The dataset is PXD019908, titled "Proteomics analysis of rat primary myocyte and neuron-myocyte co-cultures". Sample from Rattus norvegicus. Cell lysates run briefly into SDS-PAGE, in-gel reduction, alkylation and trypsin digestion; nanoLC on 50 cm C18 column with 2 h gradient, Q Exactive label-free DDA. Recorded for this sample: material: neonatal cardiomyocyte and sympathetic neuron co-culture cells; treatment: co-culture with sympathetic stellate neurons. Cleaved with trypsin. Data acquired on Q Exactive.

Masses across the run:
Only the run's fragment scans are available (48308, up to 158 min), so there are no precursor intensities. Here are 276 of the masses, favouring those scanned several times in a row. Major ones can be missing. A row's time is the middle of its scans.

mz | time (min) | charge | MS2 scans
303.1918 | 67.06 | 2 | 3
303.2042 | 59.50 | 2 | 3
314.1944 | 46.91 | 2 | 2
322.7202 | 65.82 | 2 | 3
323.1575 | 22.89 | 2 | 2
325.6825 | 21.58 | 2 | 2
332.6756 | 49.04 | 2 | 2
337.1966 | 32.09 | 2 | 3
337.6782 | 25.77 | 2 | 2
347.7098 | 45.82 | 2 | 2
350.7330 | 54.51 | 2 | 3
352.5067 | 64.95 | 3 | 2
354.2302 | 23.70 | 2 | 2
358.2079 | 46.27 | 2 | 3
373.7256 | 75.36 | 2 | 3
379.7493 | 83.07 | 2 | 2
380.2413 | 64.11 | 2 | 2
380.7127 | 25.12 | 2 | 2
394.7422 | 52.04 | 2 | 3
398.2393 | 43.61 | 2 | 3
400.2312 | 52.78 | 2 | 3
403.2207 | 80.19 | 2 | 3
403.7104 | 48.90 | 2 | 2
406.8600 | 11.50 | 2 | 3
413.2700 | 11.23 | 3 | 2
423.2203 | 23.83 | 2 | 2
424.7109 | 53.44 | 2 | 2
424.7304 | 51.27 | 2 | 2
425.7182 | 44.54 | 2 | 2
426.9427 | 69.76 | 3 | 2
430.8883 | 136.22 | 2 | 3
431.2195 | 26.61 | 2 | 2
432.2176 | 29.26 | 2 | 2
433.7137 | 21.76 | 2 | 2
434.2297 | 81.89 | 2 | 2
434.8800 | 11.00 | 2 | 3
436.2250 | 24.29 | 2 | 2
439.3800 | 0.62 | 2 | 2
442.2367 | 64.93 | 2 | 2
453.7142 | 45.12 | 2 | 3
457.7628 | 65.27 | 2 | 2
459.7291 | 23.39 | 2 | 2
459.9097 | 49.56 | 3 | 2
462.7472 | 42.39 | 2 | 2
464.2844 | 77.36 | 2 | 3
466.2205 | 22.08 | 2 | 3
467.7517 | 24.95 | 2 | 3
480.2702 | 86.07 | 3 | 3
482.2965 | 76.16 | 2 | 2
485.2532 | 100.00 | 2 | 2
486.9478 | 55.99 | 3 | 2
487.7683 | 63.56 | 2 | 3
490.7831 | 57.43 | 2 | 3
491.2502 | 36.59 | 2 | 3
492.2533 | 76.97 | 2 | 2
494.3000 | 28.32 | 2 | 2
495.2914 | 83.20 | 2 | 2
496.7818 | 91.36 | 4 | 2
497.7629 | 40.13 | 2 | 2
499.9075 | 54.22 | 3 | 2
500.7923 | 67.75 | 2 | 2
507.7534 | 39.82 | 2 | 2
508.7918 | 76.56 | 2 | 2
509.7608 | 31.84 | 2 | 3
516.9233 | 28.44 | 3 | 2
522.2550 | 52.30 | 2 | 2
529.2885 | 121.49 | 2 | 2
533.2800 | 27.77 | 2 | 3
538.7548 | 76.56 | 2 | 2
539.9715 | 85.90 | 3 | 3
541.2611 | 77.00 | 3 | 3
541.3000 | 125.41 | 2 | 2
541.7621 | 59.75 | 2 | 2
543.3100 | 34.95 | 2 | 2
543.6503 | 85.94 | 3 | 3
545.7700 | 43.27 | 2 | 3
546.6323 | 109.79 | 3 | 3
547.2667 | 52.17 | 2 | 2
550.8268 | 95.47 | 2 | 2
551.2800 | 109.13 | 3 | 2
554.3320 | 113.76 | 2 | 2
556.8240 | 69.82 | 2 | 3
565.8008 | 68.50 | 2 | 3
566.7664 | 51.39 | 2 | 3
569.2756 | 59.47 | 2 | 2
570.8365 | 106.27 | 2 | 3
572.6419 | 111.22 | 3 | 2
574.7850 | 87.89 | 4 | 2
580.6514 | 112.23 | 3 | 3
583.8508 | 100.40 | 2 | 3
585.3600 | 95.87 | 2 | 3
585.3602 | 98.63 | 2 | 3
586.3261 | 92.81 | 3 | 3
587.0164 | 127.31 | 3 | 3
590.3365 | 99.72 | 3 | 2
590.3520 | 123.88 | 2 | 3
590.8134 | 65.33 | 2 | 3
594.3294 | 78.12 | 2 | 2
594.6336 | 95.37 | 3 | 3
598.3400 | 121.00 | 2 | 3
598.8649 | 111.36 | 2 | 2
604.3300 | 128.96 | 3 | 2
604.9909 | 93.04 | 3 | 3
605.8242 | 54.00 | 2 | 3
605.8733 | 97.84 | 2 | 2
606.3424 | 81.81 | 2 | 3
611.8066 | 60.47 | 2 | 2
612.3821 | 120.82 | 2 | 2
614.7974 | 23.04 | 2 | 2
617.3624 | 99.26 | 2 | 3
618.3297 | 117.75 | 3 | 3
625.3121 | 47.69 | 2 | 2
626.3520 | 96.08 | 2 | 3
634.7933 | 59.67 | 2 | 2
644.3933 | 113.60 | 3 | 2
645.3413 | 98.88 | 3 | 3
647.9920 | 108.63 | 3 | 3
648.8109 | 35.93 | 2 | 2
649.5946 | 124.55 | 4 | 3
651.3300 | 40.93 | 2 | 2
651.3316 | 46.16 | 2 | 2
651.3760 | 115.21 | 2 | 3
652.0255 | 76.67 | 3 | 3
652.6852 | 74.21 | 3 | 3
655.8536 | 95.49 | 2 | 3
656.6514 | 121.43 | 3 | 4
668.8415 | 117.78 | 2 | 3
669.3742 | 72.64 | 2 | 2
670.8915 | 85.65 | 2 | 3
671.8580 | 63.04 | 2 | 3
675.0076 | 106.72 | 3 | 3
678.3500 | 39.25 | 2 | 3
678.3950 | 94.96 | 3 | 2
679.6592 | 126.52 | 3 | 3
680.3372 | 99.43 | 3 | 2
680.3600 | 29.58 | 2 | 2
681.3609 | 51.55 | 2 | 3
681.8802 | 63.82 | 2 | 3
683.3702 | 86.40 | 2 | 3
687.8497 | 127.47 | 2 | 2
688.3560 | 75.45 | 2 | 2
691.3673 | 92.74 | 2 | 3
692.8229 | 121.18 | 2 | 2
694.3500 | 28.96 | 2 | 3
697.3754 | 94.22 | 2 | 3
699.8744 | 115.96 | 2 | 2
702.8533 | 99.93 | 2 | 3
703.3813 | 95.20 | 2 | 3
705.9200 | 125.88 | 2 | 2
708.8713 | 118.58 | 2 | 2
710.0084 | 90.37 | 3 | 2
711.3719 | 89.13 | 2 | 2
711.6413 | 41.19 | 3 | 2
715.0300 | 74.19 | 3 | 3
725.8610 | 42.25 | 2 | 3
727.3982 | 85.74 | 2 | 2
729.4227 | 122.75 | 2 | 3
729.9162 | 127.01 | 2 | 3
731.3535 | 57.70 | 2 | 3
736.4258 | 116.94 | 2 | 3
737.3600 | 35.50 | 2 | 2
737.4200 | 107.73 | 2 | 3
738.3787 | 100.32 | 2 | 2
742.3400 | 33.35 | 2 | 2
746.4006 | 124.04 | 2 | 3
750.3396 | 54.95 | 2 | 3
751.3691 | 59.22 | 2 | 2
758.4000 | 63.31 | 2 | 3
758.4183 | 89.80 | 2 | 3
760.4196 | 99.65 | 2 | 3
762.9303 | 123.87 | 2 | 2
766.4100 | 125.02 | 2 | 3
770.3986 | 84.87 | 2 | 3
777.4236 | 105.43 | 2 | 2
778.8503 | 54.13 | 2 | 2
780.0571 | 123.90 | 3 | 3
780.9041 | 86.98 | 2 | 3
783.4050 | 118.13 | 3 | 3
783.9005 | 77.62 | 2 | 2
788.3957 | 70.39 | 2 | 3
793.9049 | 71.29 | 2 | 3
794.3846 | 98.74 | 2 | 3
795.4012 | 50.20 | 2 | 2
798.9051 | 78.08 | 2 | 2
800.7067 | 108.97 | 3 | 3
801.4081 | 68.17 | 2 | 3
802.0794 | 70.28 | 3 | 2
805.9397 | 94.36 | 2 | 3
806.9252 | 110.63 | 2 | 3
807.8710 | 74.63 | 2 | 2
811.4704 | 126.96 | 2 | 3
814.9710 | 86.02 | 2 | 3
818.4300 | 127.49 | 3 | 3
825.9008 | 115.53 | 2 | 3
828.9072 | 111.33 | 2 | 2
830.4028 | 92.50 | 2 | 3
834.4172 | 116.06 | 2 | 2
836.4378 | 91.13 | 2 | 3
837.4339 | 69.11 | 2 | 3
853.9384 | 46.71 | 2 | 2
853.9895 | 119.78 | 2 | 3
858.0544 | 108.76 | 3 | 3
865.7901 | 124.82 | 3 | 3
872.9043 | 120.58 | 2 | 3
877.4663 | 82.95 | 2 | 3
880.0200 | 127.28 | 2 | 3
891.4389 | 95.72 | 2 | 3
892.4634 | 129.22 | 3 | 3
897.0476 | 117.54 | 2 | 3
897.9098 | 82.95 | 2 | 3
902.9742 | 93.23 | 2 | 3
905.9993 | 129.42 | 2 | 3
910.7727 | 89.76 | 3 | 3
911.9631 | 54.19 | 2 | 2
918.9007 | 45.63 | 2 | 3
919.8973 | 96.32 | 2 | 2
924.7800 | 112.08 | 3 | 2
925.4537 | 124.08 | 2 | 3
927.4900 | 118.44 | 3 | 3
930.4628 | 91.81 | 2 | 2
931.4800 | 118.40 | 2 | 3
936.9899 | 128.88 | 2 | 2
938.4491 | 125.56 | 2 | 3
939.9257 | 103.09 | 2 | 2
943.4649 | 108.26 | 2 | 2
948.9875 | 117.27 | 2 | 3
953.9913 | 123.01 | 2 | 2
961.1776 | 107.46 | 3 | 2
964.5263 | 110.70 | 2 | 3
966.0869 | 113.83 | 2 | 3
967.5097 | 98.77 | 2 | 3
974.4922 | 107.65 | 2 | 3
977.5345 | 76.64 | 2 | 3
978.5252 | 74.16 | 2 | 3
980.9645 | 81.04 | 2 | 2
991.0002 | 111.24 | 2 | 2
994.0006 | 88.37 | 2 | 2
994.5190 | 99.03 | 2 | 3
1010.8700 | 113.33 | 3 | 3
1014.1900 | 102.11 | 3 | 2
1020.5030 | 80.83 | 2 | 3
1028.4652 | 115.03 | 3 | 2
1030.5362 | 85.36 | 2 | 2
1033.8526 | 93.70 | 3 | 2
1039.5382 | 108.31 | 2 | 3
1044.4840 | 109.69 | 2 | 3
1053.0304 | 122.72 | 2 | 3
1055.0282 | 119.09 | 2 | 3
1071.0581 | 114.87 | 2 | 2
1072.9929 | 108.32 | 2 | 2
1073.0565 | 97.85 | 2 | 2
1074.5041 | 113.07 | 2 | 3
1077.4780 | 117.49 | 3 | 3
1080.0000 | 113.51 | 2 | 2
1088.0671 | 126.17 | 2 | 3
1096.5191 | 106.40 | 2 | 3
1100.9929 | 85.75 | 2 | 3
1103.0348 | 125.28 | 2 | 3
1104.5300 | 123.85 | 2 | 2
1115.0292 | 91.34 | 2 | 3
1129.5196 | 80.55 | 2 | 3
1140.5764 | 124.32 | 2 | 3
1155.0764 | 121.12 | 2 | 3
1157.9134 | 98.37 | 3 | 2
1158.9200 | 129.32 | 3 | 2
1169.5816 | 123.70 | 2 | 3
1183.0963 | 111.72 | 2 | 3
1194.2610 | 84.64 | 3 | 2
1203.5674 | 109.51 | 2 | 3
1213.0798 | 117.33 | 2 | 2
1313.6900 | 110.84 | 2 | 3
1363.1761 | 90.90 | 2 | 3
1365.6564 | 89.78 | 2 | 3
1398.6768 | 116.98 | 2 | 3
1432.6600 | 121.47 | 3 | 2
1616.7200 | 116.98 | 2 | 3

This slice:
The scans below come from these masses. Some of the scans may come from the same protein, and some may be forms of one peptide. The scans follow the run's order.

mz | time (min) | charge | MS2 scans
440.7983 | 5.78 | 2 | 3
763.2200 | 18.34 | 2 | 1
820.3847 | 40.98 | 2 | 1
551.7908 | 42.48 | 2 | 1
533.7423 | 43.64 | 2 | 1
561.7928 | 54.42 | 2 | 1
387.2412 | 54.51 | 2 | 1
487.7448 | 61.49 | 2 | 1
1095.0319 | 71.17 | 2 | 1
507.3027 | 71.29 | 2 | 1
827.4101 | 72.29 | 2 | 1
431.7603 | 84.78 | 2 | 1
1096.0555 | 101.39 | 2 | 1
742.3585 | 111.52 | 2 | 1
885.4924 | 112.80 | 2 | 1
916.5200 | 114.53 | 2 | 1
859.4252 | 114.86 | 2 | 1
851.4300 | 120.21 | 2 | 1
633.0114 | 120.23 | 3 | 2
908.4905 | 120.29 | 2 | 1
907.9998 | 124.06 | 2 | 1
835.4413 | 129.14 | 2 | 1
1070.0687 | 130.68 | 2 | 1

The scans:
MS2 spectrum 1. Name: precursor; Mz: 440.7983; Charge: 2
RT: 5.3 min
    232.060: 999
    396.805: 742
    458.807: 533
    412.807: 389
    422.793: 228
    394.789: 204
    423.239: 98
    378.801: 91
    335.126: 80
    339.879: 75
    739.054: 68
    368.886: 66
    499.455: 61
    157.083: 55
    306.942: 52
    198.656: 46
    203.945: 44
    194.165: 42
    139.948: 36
Ions assigned: no ion series assigned
Best candidate: no peptide assigned

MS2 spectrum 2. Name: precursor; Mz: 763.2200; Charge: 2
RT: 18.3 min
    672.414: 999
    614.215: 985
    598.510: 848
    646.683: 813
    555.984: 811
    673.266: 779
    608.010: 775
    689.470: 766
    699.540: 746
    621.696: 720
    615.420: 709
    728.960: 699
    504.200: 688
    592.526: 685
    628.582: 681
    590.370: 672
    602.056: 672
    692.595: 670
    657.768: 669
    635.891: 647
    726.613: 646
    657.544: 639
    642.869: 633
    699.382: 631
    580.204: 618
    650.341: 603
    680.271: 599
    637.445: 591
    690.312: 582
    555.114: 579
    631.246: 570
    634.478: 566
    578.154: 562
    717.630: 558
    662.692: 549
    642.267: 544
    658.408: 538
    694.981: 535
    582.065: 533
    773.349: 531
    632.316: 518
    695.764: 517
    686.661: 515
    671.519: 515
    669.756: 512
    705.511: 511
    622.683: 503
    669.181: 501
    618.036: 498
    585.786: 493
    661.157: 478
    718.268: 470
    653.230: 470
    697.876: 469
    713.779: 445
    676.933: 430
Ions assigned: no ion series assigned
Best candidate: unknown

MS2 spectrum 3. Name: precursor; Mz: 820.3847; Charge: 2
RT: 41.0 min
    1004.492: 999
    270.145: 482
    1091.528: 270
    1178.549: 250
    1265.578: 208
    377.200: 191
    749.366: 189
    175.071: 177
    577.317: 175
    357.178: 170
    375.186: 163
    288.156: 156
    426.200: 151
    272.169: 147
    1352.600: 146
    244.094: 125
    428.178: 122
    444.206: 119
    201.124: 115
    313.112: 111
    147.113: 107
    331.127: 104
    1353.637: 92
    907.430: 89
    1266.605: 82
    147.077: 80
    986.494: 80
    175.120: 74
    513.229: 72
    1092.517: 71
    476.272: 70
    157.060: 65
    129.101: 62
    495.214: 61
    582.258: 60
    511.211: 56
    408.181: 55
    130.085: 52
Ions assigned:
y1-H2O	129.101
y1-NH3	130.085
a2	147.077
y1	147.113
b2-H2O	157.060
b2	175.071
internal SL	201.124
internal AGD	244.094
b3-H2O	270.145
b3	288.156
internal SAGD	331.127
b4-H2O	357.178
b4	375.186
y3	377.200
internal PSAGD	428.178
b5-H2O	444.206
y4	476.272
y5	577.317
y7	749.366
y9	907.430
y10-H2O	986.494
y10	1004.492
y11	1091.528
y12	1178.549
y13	1265.578
y14	1352.600
Best candidate: SSLSSSSPSAGDTVTEK
Posterior probability: 99%
From: Leucine-rich PPR motif-containing protein, mitochondrial (Lrpprc, Q5SGE0)

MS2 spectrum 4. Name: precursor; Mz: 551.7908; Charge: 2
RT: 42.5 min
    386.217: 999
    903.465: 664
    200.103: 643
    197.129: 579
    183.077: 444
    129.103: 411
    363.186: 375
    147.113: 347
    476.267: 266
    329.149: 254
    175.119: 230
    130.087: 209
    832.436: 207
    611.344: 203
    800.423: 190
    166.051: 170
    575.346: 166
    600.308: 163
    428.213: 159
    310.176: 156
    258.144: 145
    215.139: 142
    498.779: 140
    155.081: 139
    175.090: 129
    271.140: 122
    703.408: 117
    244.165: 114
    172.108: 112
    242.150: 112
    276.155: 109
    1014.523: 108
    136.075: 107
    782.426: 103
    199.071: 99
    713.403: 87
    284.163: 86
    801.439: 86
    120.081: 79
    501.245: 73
Ions assigned:
y1-H2O	129.103
y1-NH3	130.087
y1	147.113
a2	172.108
b2-NH3	183.077
b2	200.103
y2-H2O	258.144
b3	271.140
y2	276.155
y3	363.186
internal AEQV	428.213
y4	476.267
y5	575.346
y6	703.408
y7	832.436
y8	903.465
y9-NH3	1014.523
Best candidate: AQAEQVLSEK
Posterior probability: 99%
From: Melanoma inhibitory activity protein 2 (Mia2, A0A8I5ZSK4)

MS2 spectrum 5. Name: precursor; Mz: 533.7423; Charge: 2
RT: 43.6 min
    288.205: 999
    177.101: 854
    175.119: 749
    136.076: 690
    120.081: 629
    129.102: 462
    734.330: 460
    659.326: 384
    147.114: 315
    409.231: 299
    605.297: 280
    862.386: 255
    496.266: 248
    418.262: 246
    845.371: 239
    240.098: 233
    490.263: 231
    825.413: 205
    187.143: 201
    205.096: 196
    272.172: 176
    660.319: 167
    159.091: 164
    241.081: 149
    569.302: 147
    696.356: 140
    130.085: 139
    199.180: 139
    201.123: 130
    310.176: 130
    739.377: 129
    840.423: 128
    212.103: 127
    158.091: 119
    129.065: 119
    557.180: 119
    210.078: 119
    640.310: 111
Ions assigned:
immonium F	120.081
y1-NH3	158.091
y1	175.119
a2	177.101
b2	205.096
y2	288.205
y4	490.263
y5	605.297
y6	734.330
y7-NH3	845.371
y7	862.386
Best candidate: GFQEDSDIR
Posterior probability: 99%
From: Endoplasmic reticulum transmembrane helix translocase (Atp13a1, A6KAB6)

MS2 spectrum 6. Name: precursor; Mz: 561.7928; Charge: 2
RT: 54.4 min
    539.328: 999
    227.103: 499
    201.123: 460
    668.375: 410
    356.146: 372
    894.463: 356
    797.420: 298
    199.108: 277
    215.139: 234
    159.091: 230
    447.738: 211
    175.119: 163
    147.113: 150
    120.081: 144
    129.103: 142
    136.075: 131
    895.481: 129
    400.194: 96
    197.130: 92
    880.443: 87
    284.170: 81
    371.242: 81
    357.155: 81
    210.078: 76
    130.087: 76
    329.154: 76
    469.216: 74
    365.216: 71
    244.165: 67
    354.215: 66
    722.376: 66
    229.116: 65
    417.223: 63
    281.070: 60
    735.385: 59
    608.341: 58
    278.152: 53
Ions assigned:
y1	175.119
internal PV	197.130
internal PE-CO	199.108
a2	201.123
internal PE	227.103
b2	229.116
y3-NH3	354.215
internal PEE	356.146
internal PAPV	365.216
y3	371.242
y8 2+	447.738
y5	539.328
y6	668.375
y7	797.420
y8	894.463
Best candidate: DLPEEPAPVR
Posterior probability: 99%
From: Leucine-rich PPR motif-containing protein, mitochondrial (Lrpprc, Q5SGE0)

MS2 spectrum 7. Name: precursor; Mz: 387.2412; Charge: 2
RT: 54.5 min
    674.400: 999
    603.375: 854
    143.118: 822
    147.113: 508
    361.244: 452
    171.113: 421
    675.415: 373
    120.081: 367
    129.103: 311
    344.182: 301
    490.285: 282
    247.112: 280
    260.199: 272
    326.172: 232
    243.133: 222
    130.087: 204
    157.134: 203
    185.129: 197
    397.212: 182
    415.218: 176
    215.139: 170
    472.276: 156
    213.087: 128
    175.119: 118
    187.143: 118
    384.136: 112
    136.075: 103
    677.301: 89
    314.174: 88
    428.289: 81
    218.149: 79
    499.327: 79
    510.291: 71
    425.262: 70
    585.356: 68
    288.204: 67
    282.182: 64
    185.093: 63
Ions assigned:
y1-H2O	129.103
y1-NH3	130.087
a2	143.118
y1	147.113
internal AL-CO	157.134
b2	171.113
internal AL	185.129
internal TL-CO	187.143
internal TL	215.139
internal LE	243.133
y2	260.199
internal ALE	314.174
internal LET-H2O	326.172
internal LET	344.182
y3	361.244
internal ALET	415.218
y4-H2O	472.276
y4	490.285
y5-H2O	585.356
y5	603.375
y6	674.400
Best candidate: VALETLK
Posterior probability: 95%
From: Leucine-rich PPR motif-containing protein, mitochondrial (Lrpprc, Q5SGE0)

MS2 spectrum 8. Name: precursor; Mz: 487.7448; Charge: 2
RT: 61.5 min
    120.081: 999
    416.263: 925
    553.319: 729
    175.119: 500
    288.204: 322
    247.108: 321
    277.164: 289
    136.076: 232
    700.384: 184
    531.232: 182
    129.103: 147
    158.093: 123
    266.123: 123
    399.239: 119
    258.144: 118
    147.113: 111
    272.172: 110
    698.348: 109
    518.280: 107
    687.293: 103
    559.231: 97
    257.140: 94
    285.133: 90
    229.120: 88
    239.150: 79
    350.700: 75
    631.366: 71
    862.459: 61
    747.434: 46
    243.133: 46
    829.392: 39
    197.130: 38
Ions assigned:
immonium F	120.081
immonium Y	136.076
y1-NH3	158.093
y1	175.119
a2	247.108
internal FH-CO	257.140
internal HQ	266.123
y4 2+	277.164
internal FH	285.133
y2	288.204
y5 2+	350.700
y3-NH3	399.239
y3	416.263
y4	553.319
b4	559.231
b5	687.293
y5	700.384
Best candidate: (pyro)-QYFHQLR
Posterior probability: 99%
From: Leucine-rich PPR motif-containing protein, mitochondrial (Lrpprc, Q5SGE0)
Probable second peptide in the scan: VRPSEEMIELEK (3+, m/z 487.25): y1 147.113, y4 518.280, y5 631.366, b6 698.348, b7 829.392

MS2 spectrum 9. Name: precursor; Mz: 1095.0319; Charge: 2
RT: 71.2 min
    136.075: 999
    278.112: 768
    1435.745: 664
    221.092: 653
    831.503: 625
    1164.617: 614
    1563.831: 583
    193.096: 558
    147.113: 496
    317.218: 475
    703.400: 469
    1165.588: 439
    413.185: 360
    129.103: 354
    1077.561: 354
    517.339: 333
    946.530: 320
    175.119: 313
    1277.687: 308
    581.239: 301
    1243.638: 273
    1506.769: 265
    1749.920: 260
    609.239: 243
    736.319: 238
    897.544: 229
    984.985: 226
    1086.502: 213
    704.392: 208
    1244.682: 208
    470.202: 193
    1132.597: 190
Ions assigned:
y1-H2O	129.103
immonium Y	136.075
y1	147.113
a2	193.096
b2	221.092
b3	278.112
y3	317.218
y5	517.339
b6-NH3	609.239
y7	703.400
b8-H2O	736.319
y8	831.503
y9	946.530
y20 2+	984.985
y10	1077.561
precursor-NH3 2+	1086.502
y12	1277.687
y14	1435.745
y15	1506.769
y16	1563.831
Best candidate: GYGYGQGAGTLSMDKGESLGIK
Posterior probability: 99%
From: Cysteine and glycine-rich protein 1 (Csrp1, P47875)

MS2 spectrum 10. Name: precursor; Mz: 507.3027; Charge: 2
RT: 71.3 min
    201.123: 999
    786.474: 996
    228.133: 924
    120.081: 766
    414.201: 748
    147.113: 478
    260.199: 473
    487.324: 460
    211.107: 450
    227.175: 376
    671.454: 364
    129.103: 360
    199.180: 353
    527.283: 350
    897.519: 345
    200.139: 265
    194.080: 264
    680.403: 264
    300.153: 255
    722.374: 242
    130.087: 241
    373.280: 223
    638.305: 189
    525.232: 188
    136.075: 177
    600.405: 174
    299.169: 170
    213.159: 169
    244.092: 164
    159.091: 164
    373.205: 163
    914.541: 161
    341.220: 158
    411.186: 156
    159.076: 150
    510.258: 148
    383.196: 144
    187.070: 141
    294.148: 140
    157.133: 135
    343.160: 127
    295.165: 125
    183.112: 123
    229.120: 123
Ions assigned:
y1-H2O	129.103
y1-NH3	130.087
y1	147.113
internal DA-CO	159.076
internal DA	187.070
internal IL-CO	199.180
a2	200.139
b2-NH3	211.107
internal IL	227.175
b2	228.133
internal QD	244.092
y2	260.199
internal AIN	299.169
internal INI	341.220
b3	343.160
y3	373.280
b4	414.201
y4	487.324
b5-NH3	510.258
b5	527.283
y5	600.405
y6	671.454
y7	786.474
y8-NH3	897.519
y8	914.541
Best candidate: VQDAINILK
Posterior probability: 99%
From: Leucine-rich PPR motif-containing protein, mitochondrial (Lrpprc, Q5SGE0)

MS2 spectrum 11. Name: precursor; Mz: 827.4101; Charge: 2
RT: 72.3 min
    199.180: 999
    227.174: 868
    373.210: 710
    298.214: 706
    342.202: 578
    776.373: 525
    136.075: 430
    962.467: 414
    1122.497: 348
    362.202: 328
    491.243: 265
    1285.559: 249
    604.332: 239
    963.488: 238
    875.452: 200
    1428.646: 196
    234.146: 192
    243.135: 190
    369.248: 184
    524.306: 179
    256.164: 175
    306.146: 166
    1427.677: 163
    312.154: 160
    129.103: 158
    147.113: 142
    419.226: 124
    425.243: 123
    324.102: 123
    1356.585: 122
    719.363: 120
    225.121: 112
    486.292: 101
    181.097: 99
Ions assigned:
y1-H2O	129.103
immonium Y	136.075
y1	147.113
a2	199.180
internal IE-H2O	225.121
b2	227.174
y2	234.146
internal IE	243.135
internal IAA	256.164
b3	298.214
internal AAY	306.146
internal YC(cam)	324.102
y4	362.202
b4	369.248
internal IAAY	419.226
y5	491.243
y6	604.332
y7	719.363
y8	776.373
y9	875.452
y10	962.467
y11	1122.497
y12	1285.559
y13	1356.585
Best candidate: LIAAYC(cam)SVGDIEGASK
Posterior probability: 99%
From: Leucine-rich PPR motif-containing protein, mitochondrial (Lrpprc, Q5SGE0)

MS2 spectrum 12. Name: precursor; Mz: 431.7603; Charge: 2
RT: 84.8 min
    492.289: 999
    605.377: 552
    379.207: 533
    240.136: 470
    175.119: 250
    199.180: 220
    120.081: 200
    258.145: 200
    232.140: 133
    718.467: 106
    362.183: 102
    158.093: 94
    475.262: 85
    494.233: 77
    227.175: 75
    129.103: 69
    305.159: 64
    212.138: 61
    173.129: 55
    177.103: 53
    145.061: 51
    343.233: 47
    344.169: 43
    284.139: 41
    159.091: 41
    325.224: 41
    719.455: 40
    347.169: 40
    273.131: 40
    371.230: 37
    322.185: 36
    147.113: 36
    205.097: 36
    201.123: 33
Ions assigned:
immonium F	120.081
b2	145.061
y1-NH3	158.093
internal SL-CO	173.129
y1	175.119
internal GF-CO	177.103
internal LI-CO	199.180
internal SL	201.123
internal GF	205.097
internal LI	227.175
b3-H2O	240.136
b3	258.145
y2-NH3	305.159
y2	322.185
a4	343.233
y3-NH3	362.183
b4	371.230
y3	379.207
y4-NH3	475.262
y4	492.289
y5	605.377
y6	718.467
Best candidate: GSLILGFR
Posterior probability: 99%
From: Leucine-rich PPR motif-containing protein, mitochondrial (Lrpprc, Q5SGE0)

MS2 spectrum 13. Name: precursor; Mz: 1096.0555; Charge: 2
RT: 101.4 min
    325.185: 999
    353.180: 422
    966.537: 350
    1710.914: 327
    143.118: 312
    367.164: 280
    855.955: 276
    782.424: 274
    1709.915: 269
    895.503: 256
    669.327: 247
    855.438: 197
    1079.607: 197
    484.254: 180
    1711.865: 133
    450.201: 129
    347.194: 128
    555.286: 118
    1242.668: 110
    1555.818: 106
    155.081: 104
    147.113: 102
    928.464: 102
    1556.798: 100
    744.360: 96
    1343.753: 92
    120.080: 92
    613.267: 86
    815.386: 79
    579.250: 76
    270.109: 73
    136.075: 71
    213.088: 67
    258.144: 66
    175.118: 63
Ions assigned:
immonium Y	136.075
y1	147.113
a2	155.081
internal PD	213.088
y2-H2O	258.144
internal GPD	270.109
y3	347.194
b4	353.180
internal PGPD	367.164
y4	484.254
y5	555.286
y6	669.327
y7	782.424
y16 2+	855.438
y8	895.503
y9	966.537
y10	1079.607
y11	1242.668
y12	1343.753
y14	1555.818
y16	1709.915
y16 M+1	1710.914
Best candidate: (pyro)-QAGIEPGPDTYLALLNAHAEK
Posterior probability: 99%
From: Leucine-rich PPR motif-containing protein, mitochondrial (Lrpprc, Q5SGE0)

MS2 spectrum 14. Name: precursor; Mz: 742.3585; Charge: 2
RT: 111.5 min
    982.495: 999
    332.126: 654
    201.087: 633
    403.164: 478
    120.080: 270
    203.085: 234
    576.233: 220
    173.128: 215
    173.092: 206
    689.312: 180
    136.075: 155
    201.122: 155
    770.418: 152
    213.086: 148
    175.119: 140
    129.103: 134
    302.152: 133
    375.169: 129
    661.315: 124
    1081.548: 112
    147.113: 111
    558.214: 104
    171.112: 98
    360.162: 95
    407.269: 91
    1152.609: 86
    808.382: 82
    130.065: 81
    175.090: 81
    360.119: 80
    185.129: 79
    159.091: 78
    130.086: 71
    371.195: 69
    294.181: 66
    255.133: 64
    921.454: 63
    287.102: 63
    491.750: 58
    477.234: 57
Ions assigned:
immonium F	120.080
y1-H2O	129.103
y1-NH3	130.086
y1	147.113
internal AV	171.112
a2	173.092
internal MA-CO	175.090
b2	201.087
internal MA	203.085
internal PD	213.086
y2	294.181
internal MAV	302.152
b3	332.126
a4	375.169
b4	403.164
y3	407.269
internal FSEL	477.234
y8 2+	491.750
internal PDFSE	576.233
internal PDFSEL	689.312
y6	770.418
y8	982.495
y9	1081.548
y10	1152.609
Best candidate: AEMAVPDFSELFK
Posterior probability: 99%
From: Endoplasmic reticulum transmembrane helix translocase (Atp13a1, A6KAB6)

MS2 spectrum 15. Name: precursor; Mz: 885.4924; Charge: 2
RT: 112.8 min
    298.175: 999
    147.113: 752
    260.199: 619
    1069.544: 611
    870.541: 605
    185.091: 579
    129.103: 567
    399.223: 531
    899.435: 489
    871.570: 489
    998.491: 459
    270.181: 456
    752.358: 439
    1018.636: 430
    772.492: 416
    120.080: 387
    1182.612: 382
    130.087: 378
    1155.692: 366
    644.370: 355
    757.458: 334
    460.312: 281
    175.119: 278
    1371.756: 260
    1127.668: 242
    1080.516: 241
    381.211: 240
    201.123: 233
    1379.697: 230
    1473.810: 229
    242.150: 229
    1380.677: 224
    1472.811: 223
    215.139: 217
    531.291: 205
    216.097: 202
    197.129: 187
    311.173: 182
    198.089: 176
Ions assigned:
immonium F	120.080
y1-H2O	129.103
y1-NH3	130.087
y1	147.113
b2	185.091
internal LT-H2O	197.129
internal QS-H2O	198.089
internal SL	201.123
internal LT	215.139
internal QS	216.097
internal LQ	242.150
y2	260.199
a3	270.181
b3	298.175
b4-H2O	381.211
b4	399.223
y4	460.312
b7	752.358
y7	772.492
y8	871.570
b8	899.435
b9	998.491
y9	1018.636
b10	1069.544
y10	1155.692
b11	1182.612
y12	1371.756
b13-H2O	1379.697
b13-NH3	1380.677
y13	1472.811
y13 M+1	1473.810
Best candidate: (ac)-AALTSEHFVALQSLLK
Posterior probability: 99%
From: COMM domain containing 9 (Commd9, A0ABK0LAQ1)

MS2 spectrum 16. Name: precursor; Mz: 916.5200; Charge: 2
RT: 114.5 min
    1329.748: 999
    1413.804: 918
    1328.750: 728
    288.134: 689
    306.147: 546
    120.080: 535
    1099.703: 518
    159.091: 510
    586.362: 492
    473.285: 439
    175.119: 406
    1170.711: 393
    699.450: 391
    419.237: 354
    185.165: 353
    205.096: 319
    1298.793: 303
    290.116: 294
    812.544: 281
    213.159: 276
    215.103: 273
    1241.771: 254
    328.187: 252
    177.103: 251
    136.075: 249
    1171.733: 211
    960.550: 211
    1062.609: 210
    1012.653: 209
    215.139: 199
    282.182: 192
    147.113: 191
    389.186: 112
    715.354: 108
Ions assigned:
immonium F	120.080
y1	175.119
a2	177.103
b2	205.096
internal TL	215.139
b3-H2O	288.134
b3	306.147
b4	419.237
y4	473.285
y5	586.362
y6	699.450
b8-H2O	715.354
y7	812.544
y9	1012.653
y10	1099.703
y11	1170.711
y12	1241.771
y13	1298.793
y14	1413.804
Best candidate: GFTLN(deam)GAASSLLIIAQVR
Posterior probability: 90%
From: Leucine-rich PPR motif-containing protein, mitochondrial (Lrpprc, Q5SGE0)

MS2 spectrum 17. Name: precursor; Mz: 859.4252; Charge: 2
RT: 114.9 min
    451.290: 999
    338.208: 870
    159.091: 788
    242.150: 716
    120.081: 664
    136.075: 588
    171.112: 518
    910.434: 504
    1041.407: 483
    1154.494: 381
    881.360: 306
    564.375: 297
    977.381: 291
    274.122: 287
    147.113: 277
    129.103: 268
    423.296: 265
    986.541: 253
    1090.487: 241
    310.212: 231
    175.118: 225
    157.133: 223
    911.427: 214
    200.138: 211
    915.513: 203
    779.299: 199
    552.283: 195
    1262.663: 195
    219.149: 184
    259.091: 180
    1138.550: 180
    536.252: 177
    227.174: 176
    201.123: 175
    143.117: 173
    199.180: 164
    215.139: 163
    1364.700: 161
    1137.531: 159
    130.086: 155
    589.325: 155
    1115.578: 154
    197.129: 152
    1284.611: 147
Ions assigned:
y1-H2O	129.103
y1-NH3	130.086
y1	147.113
a2	197.129
a3	310.212
b3	338.208
a4	423.296
b4	451.290
y4	536.252
b5	564.375
y7	881.360
y8	1041.407
y9-CH4SO	1090.487
y9	1154.494
Best candidate: (pyro)-QLILLLC(cam)SEENM(ox)QK
Posterior probability: 99%
From: Leucine-rich PPR motif-containing protein, mitochondrial (Lrpprc, Q5SGE0)

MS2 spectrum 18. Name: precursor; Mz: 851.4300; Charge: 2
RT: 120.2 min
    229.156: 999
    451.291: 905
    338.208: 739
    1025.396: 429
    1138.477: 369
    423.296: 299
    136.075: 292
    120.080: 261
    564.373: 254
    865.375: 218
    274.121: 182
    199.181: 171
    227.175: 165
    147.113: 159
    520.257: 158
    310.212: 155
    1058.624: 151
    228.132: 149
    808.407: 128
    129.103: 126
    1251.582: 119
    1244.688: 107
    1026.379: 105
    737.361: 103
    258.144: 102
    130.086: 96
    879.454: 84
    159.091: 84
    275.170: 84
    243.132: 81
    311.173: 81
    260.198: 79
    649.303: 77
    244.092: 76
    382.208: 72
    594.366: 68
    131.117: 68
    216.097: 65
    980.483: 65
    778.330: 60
Compared with scan 17, this peptide measures about 15.99 Da lighter. The peaks in common include scan 17's b3, b4, b5 and y1. Moved by the same mass: scan 17's y4 to 520.257, y7 to 865.375, y8 to 1025.396.
Ions assigned:
y1-H2O	129.103
y1-NH3	130.086
y1	147.113
internal LI-CO	199.181
internal EN-CO	216.097
internal LI	227.175
internal EN	244.092
y2-NH3	258.144
internal LC(cam)	274.121
y2	275.170
a3	310.212
b3	338.208
a4	423.296
b4	451.291
y4	520.257
b5	564.373
y5	649.303
y6	778.330
y7	865.375
y8	1025.396
y9	1138.477
y10	1251.582
Best candidate: (pyro)-QLILLLC(cam)SEENMQK
Posterior probability: 99%
From: Leucine-rich PPR motif-containing protein, mitochondrial (Lrpprc, Q5SGE0)

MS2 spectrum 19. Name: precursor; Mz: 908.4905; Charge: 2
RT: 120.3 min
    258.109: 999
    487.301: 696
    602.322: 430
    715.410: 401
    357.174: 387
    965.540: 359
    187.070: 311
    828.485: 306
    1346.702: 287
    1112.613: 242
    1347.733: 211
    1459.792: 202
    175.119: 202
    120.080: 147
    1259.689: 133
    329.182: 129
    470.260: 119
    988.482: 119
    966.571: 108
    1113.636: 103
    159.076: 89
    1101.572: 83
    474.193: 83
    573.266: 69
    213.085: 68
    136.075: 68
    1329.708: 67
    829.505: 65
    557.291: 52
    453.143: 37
Ions assigned:
immonium F	120.080
a2	159.076
y1	175.119
b2	187.070
b3	258.109
a4	329.182
b4	357.174
b5	470.260
y5	487.301
b6	557.291
y6	602.322
y7	715.410
y8	828.485
y9	965.540
b9	988.482
b10	1101.572
y10	1112.613
y11	1259.689
b12	1329.708
y12	1346.702
y13	1459.792
Best candidate: DAAVLSFFHILN(deam)GAALR
Posterior probability: 98%
From: Leucine-rich PPR motif-containing protein, mitochondrial (Lrpprc, Q5SGE0)

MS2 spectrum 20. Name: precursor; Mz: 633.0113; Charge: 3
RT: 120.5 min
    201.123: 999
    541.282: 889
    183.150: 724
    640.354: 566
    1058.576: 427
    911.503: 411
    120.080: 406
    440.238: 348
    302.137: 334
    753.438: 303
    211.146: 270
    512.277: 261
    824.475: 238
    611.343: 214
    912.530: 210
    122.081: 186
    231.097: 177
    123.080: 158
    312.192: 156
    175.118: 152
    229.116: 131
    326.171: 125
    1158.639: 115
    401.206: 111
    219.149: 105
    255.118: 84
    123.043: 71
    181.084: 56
Ions assigned:
immonium F	120.080
y1	175.118
internal LP-CO	183.150
a2	201.123
internal LP	211.146
b2	229.116
internal TE	231.097
internal TEA	302.137
internal PIT	312.192
b3	326.171
internal TEAV	401.206
y4	440.238
y5	541.282
internal PITEAV	611.343
y6	640.354
y7	753.438
y8	824.475
y9	911.503
y10	1058.576
Best candidate: DLPITEAVFSALVTGHAR
Posterior probability: 99%
From: Leucine-rich PPR motif-containing protein, mitochondrial (Lrpprc, Q5SGE0)

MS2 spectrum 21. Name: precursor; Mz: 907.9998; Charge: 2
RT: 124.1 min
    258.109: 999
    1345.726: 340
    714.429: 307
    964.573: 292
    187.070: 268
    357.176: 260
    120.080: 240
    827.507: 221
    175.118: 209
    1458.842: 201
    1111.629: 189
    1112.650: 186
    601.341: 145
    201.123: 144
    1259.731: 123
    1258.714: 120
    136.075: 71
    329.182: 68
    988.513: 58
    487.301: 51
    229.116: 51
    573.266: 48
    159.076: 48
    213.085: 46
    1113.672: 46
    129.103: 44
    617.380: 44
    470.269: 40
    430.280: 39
Relative to scan 19, this peptide measures about 0.98 Da lighter. The peaks in common include scan 19's b2, b3, b4, b5, y1 and y5. Moved by the same mass: scan 19's y6 to 601.341, y7 to 714.429, y8 to 827.507, y9 to 964.573, y10 to 1111.629.
Ions assigned:
immonium F	120.080
a2	159.076
y1	175.118
b2	187.070
internal LS	201.123
b3	258.109
a4	329.182
b4	357.176
y4	430.280
b5	470.269
y5	487.301
y6	601.341
y7	714.429
y8	827.507
y9	964.573
y10	1111.629
y11	1258.714
y12	1345.726
y13	1458.842
Best candidate: DAAVLSFFHILNGAALR
Posterior probability: 99%
From: Leucine-rich PPR motif-containing protein, mitochondrial (Lrpprc, Q5SGE0)

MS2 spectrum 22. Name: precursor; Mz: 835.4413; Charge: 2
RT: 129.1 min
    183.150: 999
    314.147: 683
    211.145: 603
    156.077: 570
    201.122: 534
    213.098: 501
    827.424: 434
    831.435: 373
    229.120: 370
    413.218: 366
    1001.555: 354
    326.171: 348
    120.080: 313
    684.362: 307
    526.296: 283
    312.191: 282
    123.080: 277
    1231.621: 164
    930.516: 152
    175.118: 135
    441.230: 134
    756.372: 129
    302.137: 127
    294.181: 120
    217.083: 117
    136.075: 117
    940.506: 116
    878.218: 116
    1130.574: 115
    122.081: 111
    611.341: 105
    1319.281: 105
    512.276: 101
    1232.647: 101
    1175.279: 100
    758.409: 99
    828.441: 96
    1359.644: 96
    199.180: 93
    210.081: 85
Compared with scan 20, this peptide measures about 227.14 Da lighter. Recurring here: that scan's b2 and b3. Shifted by that mass: scan 20's y4 to 213.098 (y2 here), y5 to 314.147 (y3 here), y6 to 413.218 (y4 here), y7 to 526.296 (y5 here), y9 to 684.362 (y7 here).
Ions assigned:
immonium F	120.080
y1	156.077
internal LP-CO	183.150
a2	201.122
internal LP	211.145
y2	213.098
b2	229.120
internal PIT-H2O	294.181
internal TEA	302.137
internal PIT	312.191
y3	314.147
b3	326.171
y4	413.218
y5	526.296
internal PITEAV	611.341
y7	684.362
y8	831.435
y9	930.516
y10	1001.555
y11	1130.574
y12	1231.621
Best candidate: DLPITEAVFSALVTGH
Posterior probability: 99%
From: Leucine-rich PPR motif-containing protein, mitochondrial (Lrpprc, Q5SGE0)

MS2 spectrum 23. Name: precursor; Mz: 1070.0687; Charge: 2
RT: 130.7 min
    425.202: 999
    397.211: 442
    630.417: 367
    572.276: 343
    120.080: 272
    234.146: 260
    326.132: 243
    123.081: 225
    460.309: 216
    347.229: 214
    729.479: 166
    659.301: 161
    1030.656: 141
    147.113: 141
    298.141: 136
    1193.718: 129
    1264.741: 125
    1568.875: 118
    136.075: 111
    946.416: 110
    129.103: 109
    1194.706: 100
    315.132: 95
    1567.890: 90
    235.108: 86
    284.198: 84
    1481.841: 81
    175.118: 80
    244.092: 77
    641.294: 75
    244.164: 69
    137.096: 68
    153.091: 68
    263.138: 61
Ions assigned:
immonium F	120.080
y1-H2O	129.103
immonium Y	136.075
y1	147.113
y2	234.146
internal FS	235.108
internal GLL	284.198
a3	298.141
b3	326.132
y3	347.229
b4	425.202
y4	460.309
b5	572.276
y6	630.417
b6-H2O	641.294
b6	659.301
y7	729.479
b9	946.416
y10	1030.656
y11	1193.718
y12	1264.741
Best candidate: (pyro)-QDVVFSSEAYSTLVGLLLSK
Posterior probability: 90%
From: Leucine-rich PPR motif-containing protein, mitochondrial (Lrpprc, Q5SGE0)

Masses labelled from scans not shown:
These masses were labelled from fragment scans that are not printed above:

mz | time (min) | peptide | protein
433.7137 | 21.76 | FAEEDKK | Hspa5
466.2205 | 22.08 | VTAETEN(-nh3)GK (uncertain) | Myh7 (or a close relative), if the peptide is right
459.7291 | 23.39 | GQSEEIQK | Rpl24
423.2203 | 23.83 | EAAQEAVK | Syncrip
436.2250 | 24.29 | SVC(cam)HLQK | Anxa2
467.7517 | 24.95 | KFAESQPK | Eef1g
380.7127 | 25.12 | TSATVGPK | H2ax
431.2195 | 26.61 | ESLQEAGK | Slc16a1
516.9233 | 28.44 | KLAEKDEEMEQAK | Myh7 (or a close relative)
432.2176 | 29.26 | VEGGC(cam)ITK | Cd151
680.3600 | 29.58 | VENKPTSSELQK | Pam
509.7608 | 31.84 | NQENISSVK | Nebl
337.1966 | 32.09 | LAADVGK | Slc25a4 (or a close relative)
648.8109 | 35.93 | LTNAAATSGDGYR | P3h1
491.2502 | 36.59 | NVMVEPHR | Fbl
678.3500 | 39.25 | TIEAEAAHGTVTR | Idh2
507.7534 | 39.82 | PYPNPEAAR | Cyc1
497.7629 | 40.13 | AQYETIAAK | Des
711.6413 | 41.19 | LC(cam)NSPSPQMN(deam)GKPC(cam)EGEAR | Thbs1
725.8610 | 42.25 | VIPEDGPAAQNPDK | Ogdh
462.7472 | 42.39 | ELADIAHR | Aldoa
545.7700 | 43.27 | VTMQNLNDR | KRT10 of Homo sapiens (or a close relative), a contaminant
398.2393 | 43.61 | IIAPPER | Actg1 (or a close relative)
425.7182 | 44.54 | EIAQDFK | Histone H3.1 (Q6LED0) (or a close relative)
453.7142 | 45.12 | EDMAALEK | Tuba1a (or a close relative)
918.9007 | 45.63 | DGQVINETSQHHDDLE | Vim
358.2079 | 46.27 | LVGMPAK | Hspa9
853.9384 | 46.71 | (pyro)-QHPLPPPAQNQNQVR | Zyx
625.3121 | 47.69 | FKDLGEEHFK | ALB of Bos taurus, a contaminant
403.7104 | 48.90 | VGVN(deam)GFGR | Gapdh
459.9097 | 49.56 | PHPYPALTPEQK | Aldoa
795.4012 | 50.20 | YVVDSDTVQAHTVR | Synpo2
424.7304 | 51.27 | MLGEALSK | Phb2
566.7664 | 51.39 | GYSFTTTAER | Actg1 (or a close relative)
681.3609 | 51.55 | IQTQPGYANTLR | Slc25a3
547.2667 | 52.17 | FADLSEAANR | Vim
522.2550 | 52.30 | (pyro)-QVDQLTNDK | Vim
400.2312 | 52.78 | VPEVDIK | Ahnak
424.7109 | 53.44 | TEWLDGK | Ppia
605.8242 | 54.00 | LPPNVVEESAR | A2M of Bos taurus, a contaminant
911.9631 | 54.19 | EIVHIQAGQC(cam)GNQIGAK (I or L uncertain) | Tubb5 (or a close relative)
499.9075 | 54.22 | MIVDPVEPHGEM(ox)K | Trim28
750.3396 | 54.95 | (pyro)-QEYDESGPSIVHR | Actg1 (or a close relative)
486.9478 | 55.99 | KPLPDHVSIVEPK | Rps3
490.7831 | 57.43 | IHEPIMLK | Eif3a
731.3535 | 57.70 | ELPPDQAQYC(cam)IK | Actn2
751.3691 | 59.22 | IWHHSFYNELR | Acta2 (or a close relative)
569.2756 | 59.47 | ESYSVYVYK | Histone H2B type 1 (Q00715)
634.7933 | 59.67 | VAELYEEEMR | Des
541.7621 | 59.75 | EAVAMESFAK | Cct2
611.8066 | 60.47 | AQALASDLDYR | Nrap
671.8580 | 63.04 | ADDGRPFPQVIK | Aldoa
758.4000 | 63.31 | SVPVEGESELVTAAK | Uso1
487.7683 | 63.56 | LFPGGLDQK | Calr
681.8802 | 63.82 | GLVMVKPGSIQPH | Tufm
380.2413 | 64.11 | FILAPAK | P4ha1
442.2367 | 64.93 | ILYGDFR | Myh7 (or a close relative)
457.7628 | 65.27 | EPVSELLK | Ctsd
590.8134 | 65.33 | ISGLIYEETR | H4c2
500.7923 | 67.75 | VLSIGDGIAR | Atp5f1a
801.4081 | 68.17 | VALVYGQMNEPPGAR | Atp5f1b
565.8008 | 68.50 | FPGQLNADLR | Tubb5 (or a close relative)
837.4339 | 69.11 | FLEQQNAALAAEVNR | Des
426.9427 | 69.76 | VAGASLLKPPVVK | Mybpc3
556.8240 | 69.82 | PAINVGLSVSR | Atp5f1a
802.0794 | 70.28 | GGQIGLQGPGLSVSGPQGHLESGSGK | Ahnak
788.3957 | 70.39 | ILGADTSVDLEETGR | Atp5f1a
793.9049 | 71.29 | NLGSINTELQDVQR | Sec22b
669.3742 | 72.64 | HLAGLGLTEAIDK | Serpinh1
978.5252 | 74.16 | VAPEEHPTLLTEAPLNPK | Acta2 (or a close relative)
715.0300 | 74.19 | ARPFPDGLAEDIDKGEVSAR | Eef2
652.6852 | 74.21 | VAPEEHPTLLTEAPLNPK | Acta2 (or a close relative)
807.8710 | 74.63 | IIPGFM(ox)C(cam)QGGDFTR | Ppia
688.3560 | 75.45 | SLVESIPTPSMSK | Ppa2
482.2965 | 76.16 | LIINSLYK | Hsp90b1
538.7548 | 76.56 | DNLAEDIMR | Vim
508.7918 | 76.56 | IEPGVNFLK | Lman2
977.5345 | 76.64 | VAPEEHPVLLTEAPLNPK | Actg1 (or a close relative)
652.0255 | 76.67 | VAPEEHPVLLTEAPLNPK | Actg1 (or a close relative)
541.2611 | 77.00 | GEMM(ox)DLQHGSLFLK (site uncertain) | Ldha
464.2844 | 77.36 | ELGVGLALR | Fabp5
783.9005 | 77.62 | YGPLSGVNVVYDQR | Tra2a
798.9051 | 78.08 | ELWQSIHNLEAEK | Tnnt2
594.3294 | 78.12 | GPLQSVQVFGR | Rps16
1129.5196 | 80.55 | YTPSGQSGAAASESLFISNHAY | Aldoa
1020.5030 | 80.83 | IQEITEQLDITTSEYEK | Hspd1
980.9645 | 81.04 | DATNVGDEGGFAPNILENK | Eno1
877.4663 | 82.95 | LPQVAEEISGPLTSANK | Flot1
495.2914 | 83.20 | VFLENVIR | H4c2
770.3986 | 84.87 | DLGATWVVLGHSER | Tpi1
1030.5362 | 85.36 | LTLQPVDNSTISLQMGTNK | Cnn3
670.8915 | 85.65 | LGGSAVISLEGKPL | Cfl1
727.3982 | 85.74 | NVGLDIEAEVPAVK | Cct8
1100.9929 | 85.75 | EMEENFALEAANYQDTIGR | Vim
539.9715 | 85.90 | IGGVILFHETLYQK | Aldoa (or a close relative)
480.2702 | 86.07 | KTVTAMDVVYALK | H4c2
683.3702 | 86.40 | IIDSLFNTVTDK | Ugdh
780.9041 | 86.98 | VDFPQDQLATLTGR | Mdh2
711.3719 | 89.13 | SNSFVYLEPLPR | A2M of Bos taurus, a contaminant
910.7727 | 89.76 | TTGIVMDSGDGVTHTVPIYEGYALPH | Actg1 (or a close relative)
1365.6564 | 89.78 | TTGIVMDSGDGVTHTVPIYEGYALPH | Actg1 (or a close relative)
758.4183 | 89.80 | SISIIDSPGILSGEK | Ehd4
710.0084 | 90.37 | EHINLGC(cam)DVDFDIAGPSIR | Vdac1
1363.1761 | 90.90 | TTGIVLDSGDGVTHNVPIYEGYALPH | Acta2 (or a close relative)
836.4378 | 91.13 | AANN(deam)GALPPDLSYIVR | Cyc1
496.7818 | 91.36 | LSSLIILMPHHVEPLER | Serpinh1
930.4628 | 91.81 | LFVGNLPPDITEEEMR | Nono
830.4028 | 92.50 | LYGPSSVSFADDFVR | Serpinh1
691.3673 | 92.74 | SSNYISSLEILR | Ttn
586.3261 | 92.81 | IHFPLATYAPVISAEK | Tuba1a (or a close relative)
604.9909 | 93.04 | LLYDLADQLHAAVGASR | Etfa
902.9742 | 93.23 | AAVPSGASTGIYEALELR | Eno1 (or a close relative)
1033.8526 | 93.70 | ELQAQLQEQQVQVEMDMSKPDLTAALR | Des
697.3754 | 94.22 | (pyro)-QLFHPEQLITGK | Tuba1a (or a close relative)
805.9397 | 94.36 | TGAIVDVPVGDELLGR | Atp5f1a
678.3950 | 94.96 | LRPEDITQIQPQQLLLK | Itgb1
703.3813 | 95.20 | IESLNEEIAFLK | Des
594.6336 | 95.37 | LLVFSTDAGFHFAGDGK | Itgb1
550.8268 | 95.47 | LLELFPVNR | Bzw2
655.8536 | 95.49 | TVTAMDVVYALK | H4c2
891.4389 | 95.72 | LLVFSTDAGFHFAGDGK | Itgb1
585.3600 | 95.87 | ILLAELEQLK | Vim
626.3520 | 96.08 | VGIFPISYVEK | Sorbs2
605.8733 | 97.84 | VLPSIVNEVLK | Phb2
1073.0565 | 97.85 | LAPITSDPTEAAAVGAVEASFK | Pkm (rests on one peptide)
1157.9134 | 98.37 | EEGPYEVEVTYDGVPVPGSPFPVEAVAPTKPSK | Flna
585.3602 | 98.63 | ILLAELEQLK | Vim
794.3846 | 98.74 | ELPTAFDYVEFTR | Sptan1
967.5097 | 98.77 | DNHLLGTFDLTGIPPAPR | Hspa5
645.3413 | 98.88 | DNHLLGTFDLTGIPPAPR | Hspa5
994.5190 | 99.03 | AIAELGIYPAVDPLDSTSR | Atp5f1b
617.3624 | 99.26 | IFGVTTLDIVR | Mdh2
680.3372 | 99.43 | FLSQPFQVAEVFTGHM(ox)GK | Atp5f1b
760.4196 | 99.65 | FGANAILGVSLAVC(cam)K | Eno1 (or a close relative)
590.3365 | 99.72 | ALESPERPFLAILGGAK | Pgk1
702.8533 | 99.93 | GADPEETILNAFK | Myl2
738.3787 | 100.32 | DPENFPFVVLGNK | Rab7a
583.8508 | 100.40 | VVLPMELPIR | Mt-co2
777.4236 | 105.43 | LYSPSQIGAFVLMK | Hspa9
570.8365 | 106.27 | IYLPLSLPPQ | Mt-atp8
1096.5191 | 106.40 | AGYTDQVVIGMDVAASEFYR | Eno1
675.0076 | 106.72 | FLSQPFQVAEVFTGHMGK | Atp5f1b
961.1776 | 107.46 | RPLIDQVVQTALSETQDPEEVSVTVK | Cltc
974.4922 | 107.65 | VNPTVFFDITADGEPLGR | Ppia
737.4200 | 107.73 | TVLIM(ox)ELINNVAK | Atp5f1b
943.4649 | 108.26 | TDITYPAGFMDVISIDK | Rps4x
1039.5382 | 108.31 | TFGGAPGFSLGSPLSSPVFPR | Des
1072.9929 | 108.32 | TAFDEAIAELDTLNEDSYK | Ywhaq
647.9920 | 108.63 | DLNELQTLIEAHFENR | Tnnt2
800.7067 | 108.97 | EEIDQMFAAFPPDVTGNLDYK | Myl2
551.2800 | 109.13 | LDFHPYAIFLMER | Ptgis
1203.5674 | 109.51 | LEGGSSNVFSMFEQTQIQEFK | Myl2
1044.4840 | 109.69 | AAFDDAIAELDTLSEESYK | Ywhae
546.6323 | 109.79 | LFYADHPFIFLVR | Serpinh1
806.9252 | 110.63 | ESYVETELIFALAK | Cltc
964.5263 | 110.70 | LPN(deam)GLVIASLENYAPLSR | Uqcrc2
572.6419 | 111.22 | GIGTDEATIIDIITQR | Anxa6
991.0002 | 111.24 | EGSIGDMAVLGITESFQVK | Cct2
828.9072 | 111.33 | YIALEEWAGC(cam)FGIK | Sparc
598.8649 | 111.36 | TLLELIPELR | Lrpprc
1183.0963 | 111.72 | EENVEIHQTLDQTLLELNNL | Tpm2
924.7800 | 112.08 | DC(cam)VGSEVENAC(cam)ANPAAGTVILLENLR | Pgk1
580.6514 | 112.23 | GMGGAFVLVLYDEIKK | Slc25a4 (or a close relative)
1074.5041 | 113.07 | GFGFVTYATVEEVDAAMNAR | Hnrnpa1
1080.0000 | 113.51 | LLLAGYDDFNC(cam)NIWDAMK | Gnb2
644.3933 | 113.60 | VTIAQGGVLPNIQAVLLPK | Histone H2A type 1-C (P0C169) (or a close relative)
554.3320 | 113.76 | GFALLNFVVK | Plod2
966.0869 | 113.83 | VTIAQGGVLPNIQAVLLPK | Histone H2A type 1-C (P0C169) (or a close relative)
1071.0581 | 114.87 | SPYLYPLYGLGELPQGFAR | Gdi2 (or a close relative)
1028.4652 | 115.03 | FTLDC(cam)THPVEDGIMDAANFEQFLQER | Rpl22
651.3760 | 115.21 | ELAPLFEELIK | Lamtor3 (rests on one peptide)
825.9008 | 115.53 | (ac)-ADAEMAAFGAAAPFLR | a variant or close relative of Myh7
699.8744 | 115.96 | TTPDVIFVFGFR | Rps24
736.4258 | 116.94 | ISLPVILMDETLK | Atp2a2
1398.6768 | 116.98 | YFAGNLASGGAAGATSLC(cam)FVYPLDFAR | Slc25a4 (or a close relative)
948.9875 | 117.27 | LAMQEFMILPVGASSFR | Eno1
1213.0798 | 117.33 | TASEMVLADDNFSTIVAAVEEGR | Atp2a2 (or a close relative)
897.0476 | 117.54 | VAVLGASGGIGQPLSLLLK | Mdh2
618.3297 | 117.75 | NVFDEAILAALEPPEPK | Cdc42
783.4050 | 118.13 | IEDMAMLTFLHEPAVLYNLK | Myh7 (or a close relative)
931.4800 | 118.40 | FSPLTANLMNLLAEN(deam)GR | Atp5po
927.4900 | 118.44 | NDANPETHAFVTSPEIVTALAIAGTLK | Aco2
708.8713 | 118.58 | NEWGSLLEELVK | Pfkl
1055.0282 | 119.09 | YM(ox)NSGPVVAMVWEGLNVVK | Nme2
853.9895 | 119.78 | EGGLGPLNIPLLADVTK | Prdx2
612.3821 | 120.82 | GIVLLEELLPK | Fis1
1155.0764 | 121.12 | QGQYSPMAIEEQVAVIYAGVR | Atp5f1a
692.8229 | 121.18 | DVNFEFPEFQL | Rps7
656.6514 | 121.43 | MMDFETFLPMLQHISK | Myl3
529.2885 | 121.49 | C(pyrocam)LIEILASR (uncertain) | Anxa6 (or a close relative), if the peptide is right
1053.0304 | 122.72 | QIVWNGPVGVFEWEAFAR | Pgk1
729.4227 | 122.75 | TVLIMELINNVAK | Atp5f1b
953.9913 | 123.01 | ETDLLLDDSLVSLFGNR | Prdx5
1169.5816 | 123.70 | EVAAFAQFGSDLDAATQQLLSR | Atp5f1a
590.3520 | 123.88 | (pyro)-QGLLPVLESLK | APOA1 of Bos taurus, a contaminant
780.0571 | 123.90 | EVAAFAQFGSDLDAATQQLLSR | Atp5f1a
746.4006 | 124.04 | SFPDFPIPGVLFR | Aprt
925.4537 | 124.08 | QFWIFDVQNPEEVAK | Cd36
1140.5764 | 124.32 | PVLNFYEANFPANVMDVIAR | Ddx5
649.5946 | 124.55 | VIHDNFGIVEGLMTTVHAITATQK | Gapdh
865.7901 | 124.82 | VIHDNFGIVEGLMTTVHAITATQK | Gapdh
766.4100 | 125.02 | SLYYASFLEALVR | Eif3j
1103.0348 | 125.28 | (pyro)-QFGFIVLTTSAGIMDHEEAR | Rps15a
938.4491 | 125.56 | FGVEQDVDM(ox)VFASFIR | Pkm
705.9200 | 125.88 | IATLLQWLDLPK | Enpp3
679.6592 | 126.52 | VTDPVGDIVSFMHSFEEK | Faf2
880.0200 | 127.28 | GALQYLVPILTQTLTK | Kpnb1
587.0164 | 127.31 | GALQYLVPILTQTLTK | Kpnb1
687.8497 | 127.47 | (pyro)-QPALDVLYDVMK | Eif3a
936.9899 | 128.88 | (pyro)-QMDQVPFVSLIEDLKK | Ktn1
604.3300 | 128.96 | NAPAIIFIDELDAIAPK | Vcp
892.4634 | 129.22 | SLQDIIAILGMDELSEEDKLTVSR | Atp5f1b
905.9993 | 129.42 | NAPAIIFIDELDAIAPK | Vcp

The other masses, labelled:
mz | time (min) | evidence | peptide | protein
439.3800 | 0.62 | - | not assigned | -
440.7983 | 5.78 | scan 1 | not assigned | -
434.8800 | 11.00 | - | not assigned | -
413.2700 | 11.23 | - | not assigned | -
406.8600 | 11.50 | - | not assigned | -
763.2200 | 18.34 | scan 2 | not assigned | -
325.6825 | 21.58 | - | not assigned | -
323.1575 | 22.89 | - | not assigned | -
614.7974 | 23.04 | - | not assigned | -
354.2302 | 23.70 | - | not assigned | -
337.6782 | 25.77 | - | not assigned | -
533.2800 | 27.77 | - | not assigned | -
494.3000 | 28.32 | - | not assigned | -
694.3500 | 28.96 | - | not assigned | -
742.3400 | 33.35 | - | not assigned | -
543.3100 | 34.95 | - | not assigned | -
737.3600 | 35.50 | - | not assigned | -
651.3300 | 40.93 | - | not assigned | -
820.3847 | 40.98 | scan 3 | SSLSSSSPSAGDTVTEK | Lrpprc
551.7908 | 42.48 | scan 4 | AQAEQVLSEK | Mia2
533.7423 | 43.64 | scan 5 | GFQEDSDIR | Atp13a1
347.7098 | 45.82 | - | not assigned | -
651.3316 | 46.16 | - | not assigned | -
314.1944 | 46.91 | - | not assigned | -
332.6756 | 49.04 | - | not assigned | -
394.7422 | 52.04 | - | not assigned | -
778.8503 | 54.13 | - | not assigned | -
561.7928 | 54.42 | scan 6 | DLPEEPAPVR | Lrpprc
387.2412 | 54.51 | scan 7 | VALETLK | Lrpprc
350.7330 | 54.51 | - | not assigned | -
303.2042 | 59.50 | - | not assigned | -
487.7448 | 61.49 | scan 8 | (pyro)-QYFHQLR | Lrpprc
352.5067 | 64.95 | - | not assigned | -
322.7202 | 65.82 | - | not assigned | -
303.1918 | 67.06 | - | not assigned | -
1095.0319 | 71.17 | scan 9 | GYGYGQGAGTLSMDKGESLGIK | Csrp1
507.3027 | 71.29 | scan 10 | VQDAINILK | Lrpprc
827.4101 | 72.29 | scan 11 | LIAAYC(cam)SVGDIEGASK | Lrpprc
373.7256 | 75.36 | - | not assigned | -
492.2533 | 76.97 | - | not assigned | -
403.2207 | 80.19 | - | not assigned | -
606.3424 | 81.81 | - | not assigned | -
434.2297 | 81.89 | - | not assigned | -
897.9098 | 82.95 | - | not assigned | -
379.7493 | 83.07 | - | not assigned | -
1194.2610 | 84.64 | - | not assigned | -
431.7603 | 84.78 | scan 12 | GSLILGFR | Lrpprc
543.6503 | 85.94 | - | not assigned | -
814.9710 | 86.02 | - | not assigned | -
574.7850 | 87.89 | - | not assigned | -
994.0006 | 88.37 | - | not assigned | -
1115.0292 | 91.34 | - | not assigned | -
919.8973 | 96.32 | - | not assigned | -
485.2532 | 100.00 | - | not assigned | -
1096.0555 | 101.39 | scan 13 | (pyro)-QAGIEPGPDTYLALLNAHAEK | Lrpprc
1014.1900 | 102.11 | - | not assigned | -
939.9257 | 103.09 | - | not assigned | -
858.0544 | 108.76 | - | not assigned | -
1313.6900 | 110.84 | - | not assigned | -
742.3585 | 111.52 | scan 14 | AEMAVPDFSELFK | Atp13a1
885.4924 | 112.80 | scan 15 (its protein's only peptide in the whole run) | (ac)-AALTSEHFVALQSLLK | Commd9 (rests on one peptide)
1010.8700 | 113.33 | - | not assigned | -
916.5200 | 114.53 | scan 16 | GFTLN(deam)GAASSLLIIAQVR | Lrpprc
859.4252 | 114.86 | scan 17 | (pyro)-QLILLLC(cam)SEENM(ox)QK | Lrpprc
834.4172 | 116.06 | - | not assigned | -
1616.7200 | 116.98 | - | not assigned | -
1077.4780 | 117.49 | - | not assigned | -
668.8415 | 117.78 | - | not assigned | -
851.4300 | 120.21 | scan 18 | (pyro)-QLILLLC(cam)SEENMQK | Lrpprc
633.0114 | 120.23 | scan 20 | DLPITEAVFSALVTGHAR | Lrpprc
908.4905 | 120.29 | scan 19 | DAAVLSFFHILN(deam)GAALR | Lrpprc
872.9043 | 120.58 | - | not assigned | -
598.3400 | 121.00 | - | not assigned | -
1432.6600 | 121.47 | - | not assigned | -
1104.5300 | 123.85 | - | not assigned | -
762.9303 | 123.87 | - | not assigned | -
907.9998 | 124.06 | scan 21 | DAAVLSFFHILNGAALR | Lrpprc
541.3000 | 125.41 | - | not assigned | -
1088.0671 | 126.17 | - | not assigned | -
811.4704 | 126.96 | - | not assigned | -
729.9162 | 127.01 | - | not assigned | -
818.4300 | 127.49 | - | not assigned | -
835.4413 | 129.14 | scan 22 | DLPITEAVFSALVTGH | Lrpprc
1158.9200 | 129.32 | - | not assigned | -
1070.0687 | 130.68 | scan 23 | (pyro)-QDVVFSSEAYSTLVGLLLSK | Lrpprc
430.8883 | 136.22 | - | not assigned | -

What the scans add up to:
- Scans 3, 6, 7, 8, 10, 11, 12, 13, 16, 17, 18, 19, 20, 21, 22 and 23: 14 peptides of Leucine-rich PPR motif-containing protein, mitochondrial (Lrpprc, Q5SGE0). These scans cover residues 67-76, 202-217, 226-243, 259-279, 541-548, 605-611, 683-696, 763-771, 782-798, 1020-1036, 1060-1079, 1098-1115 and 1121-1127 of its 1392 residues.
- Scans 5 and 14: 2 peptides of Endoplasmic reticulum transmembrane helix translocase (Atp13a1, A6KAB6). These scans cover residues 202-210 and 221-233 of its 1197 residues.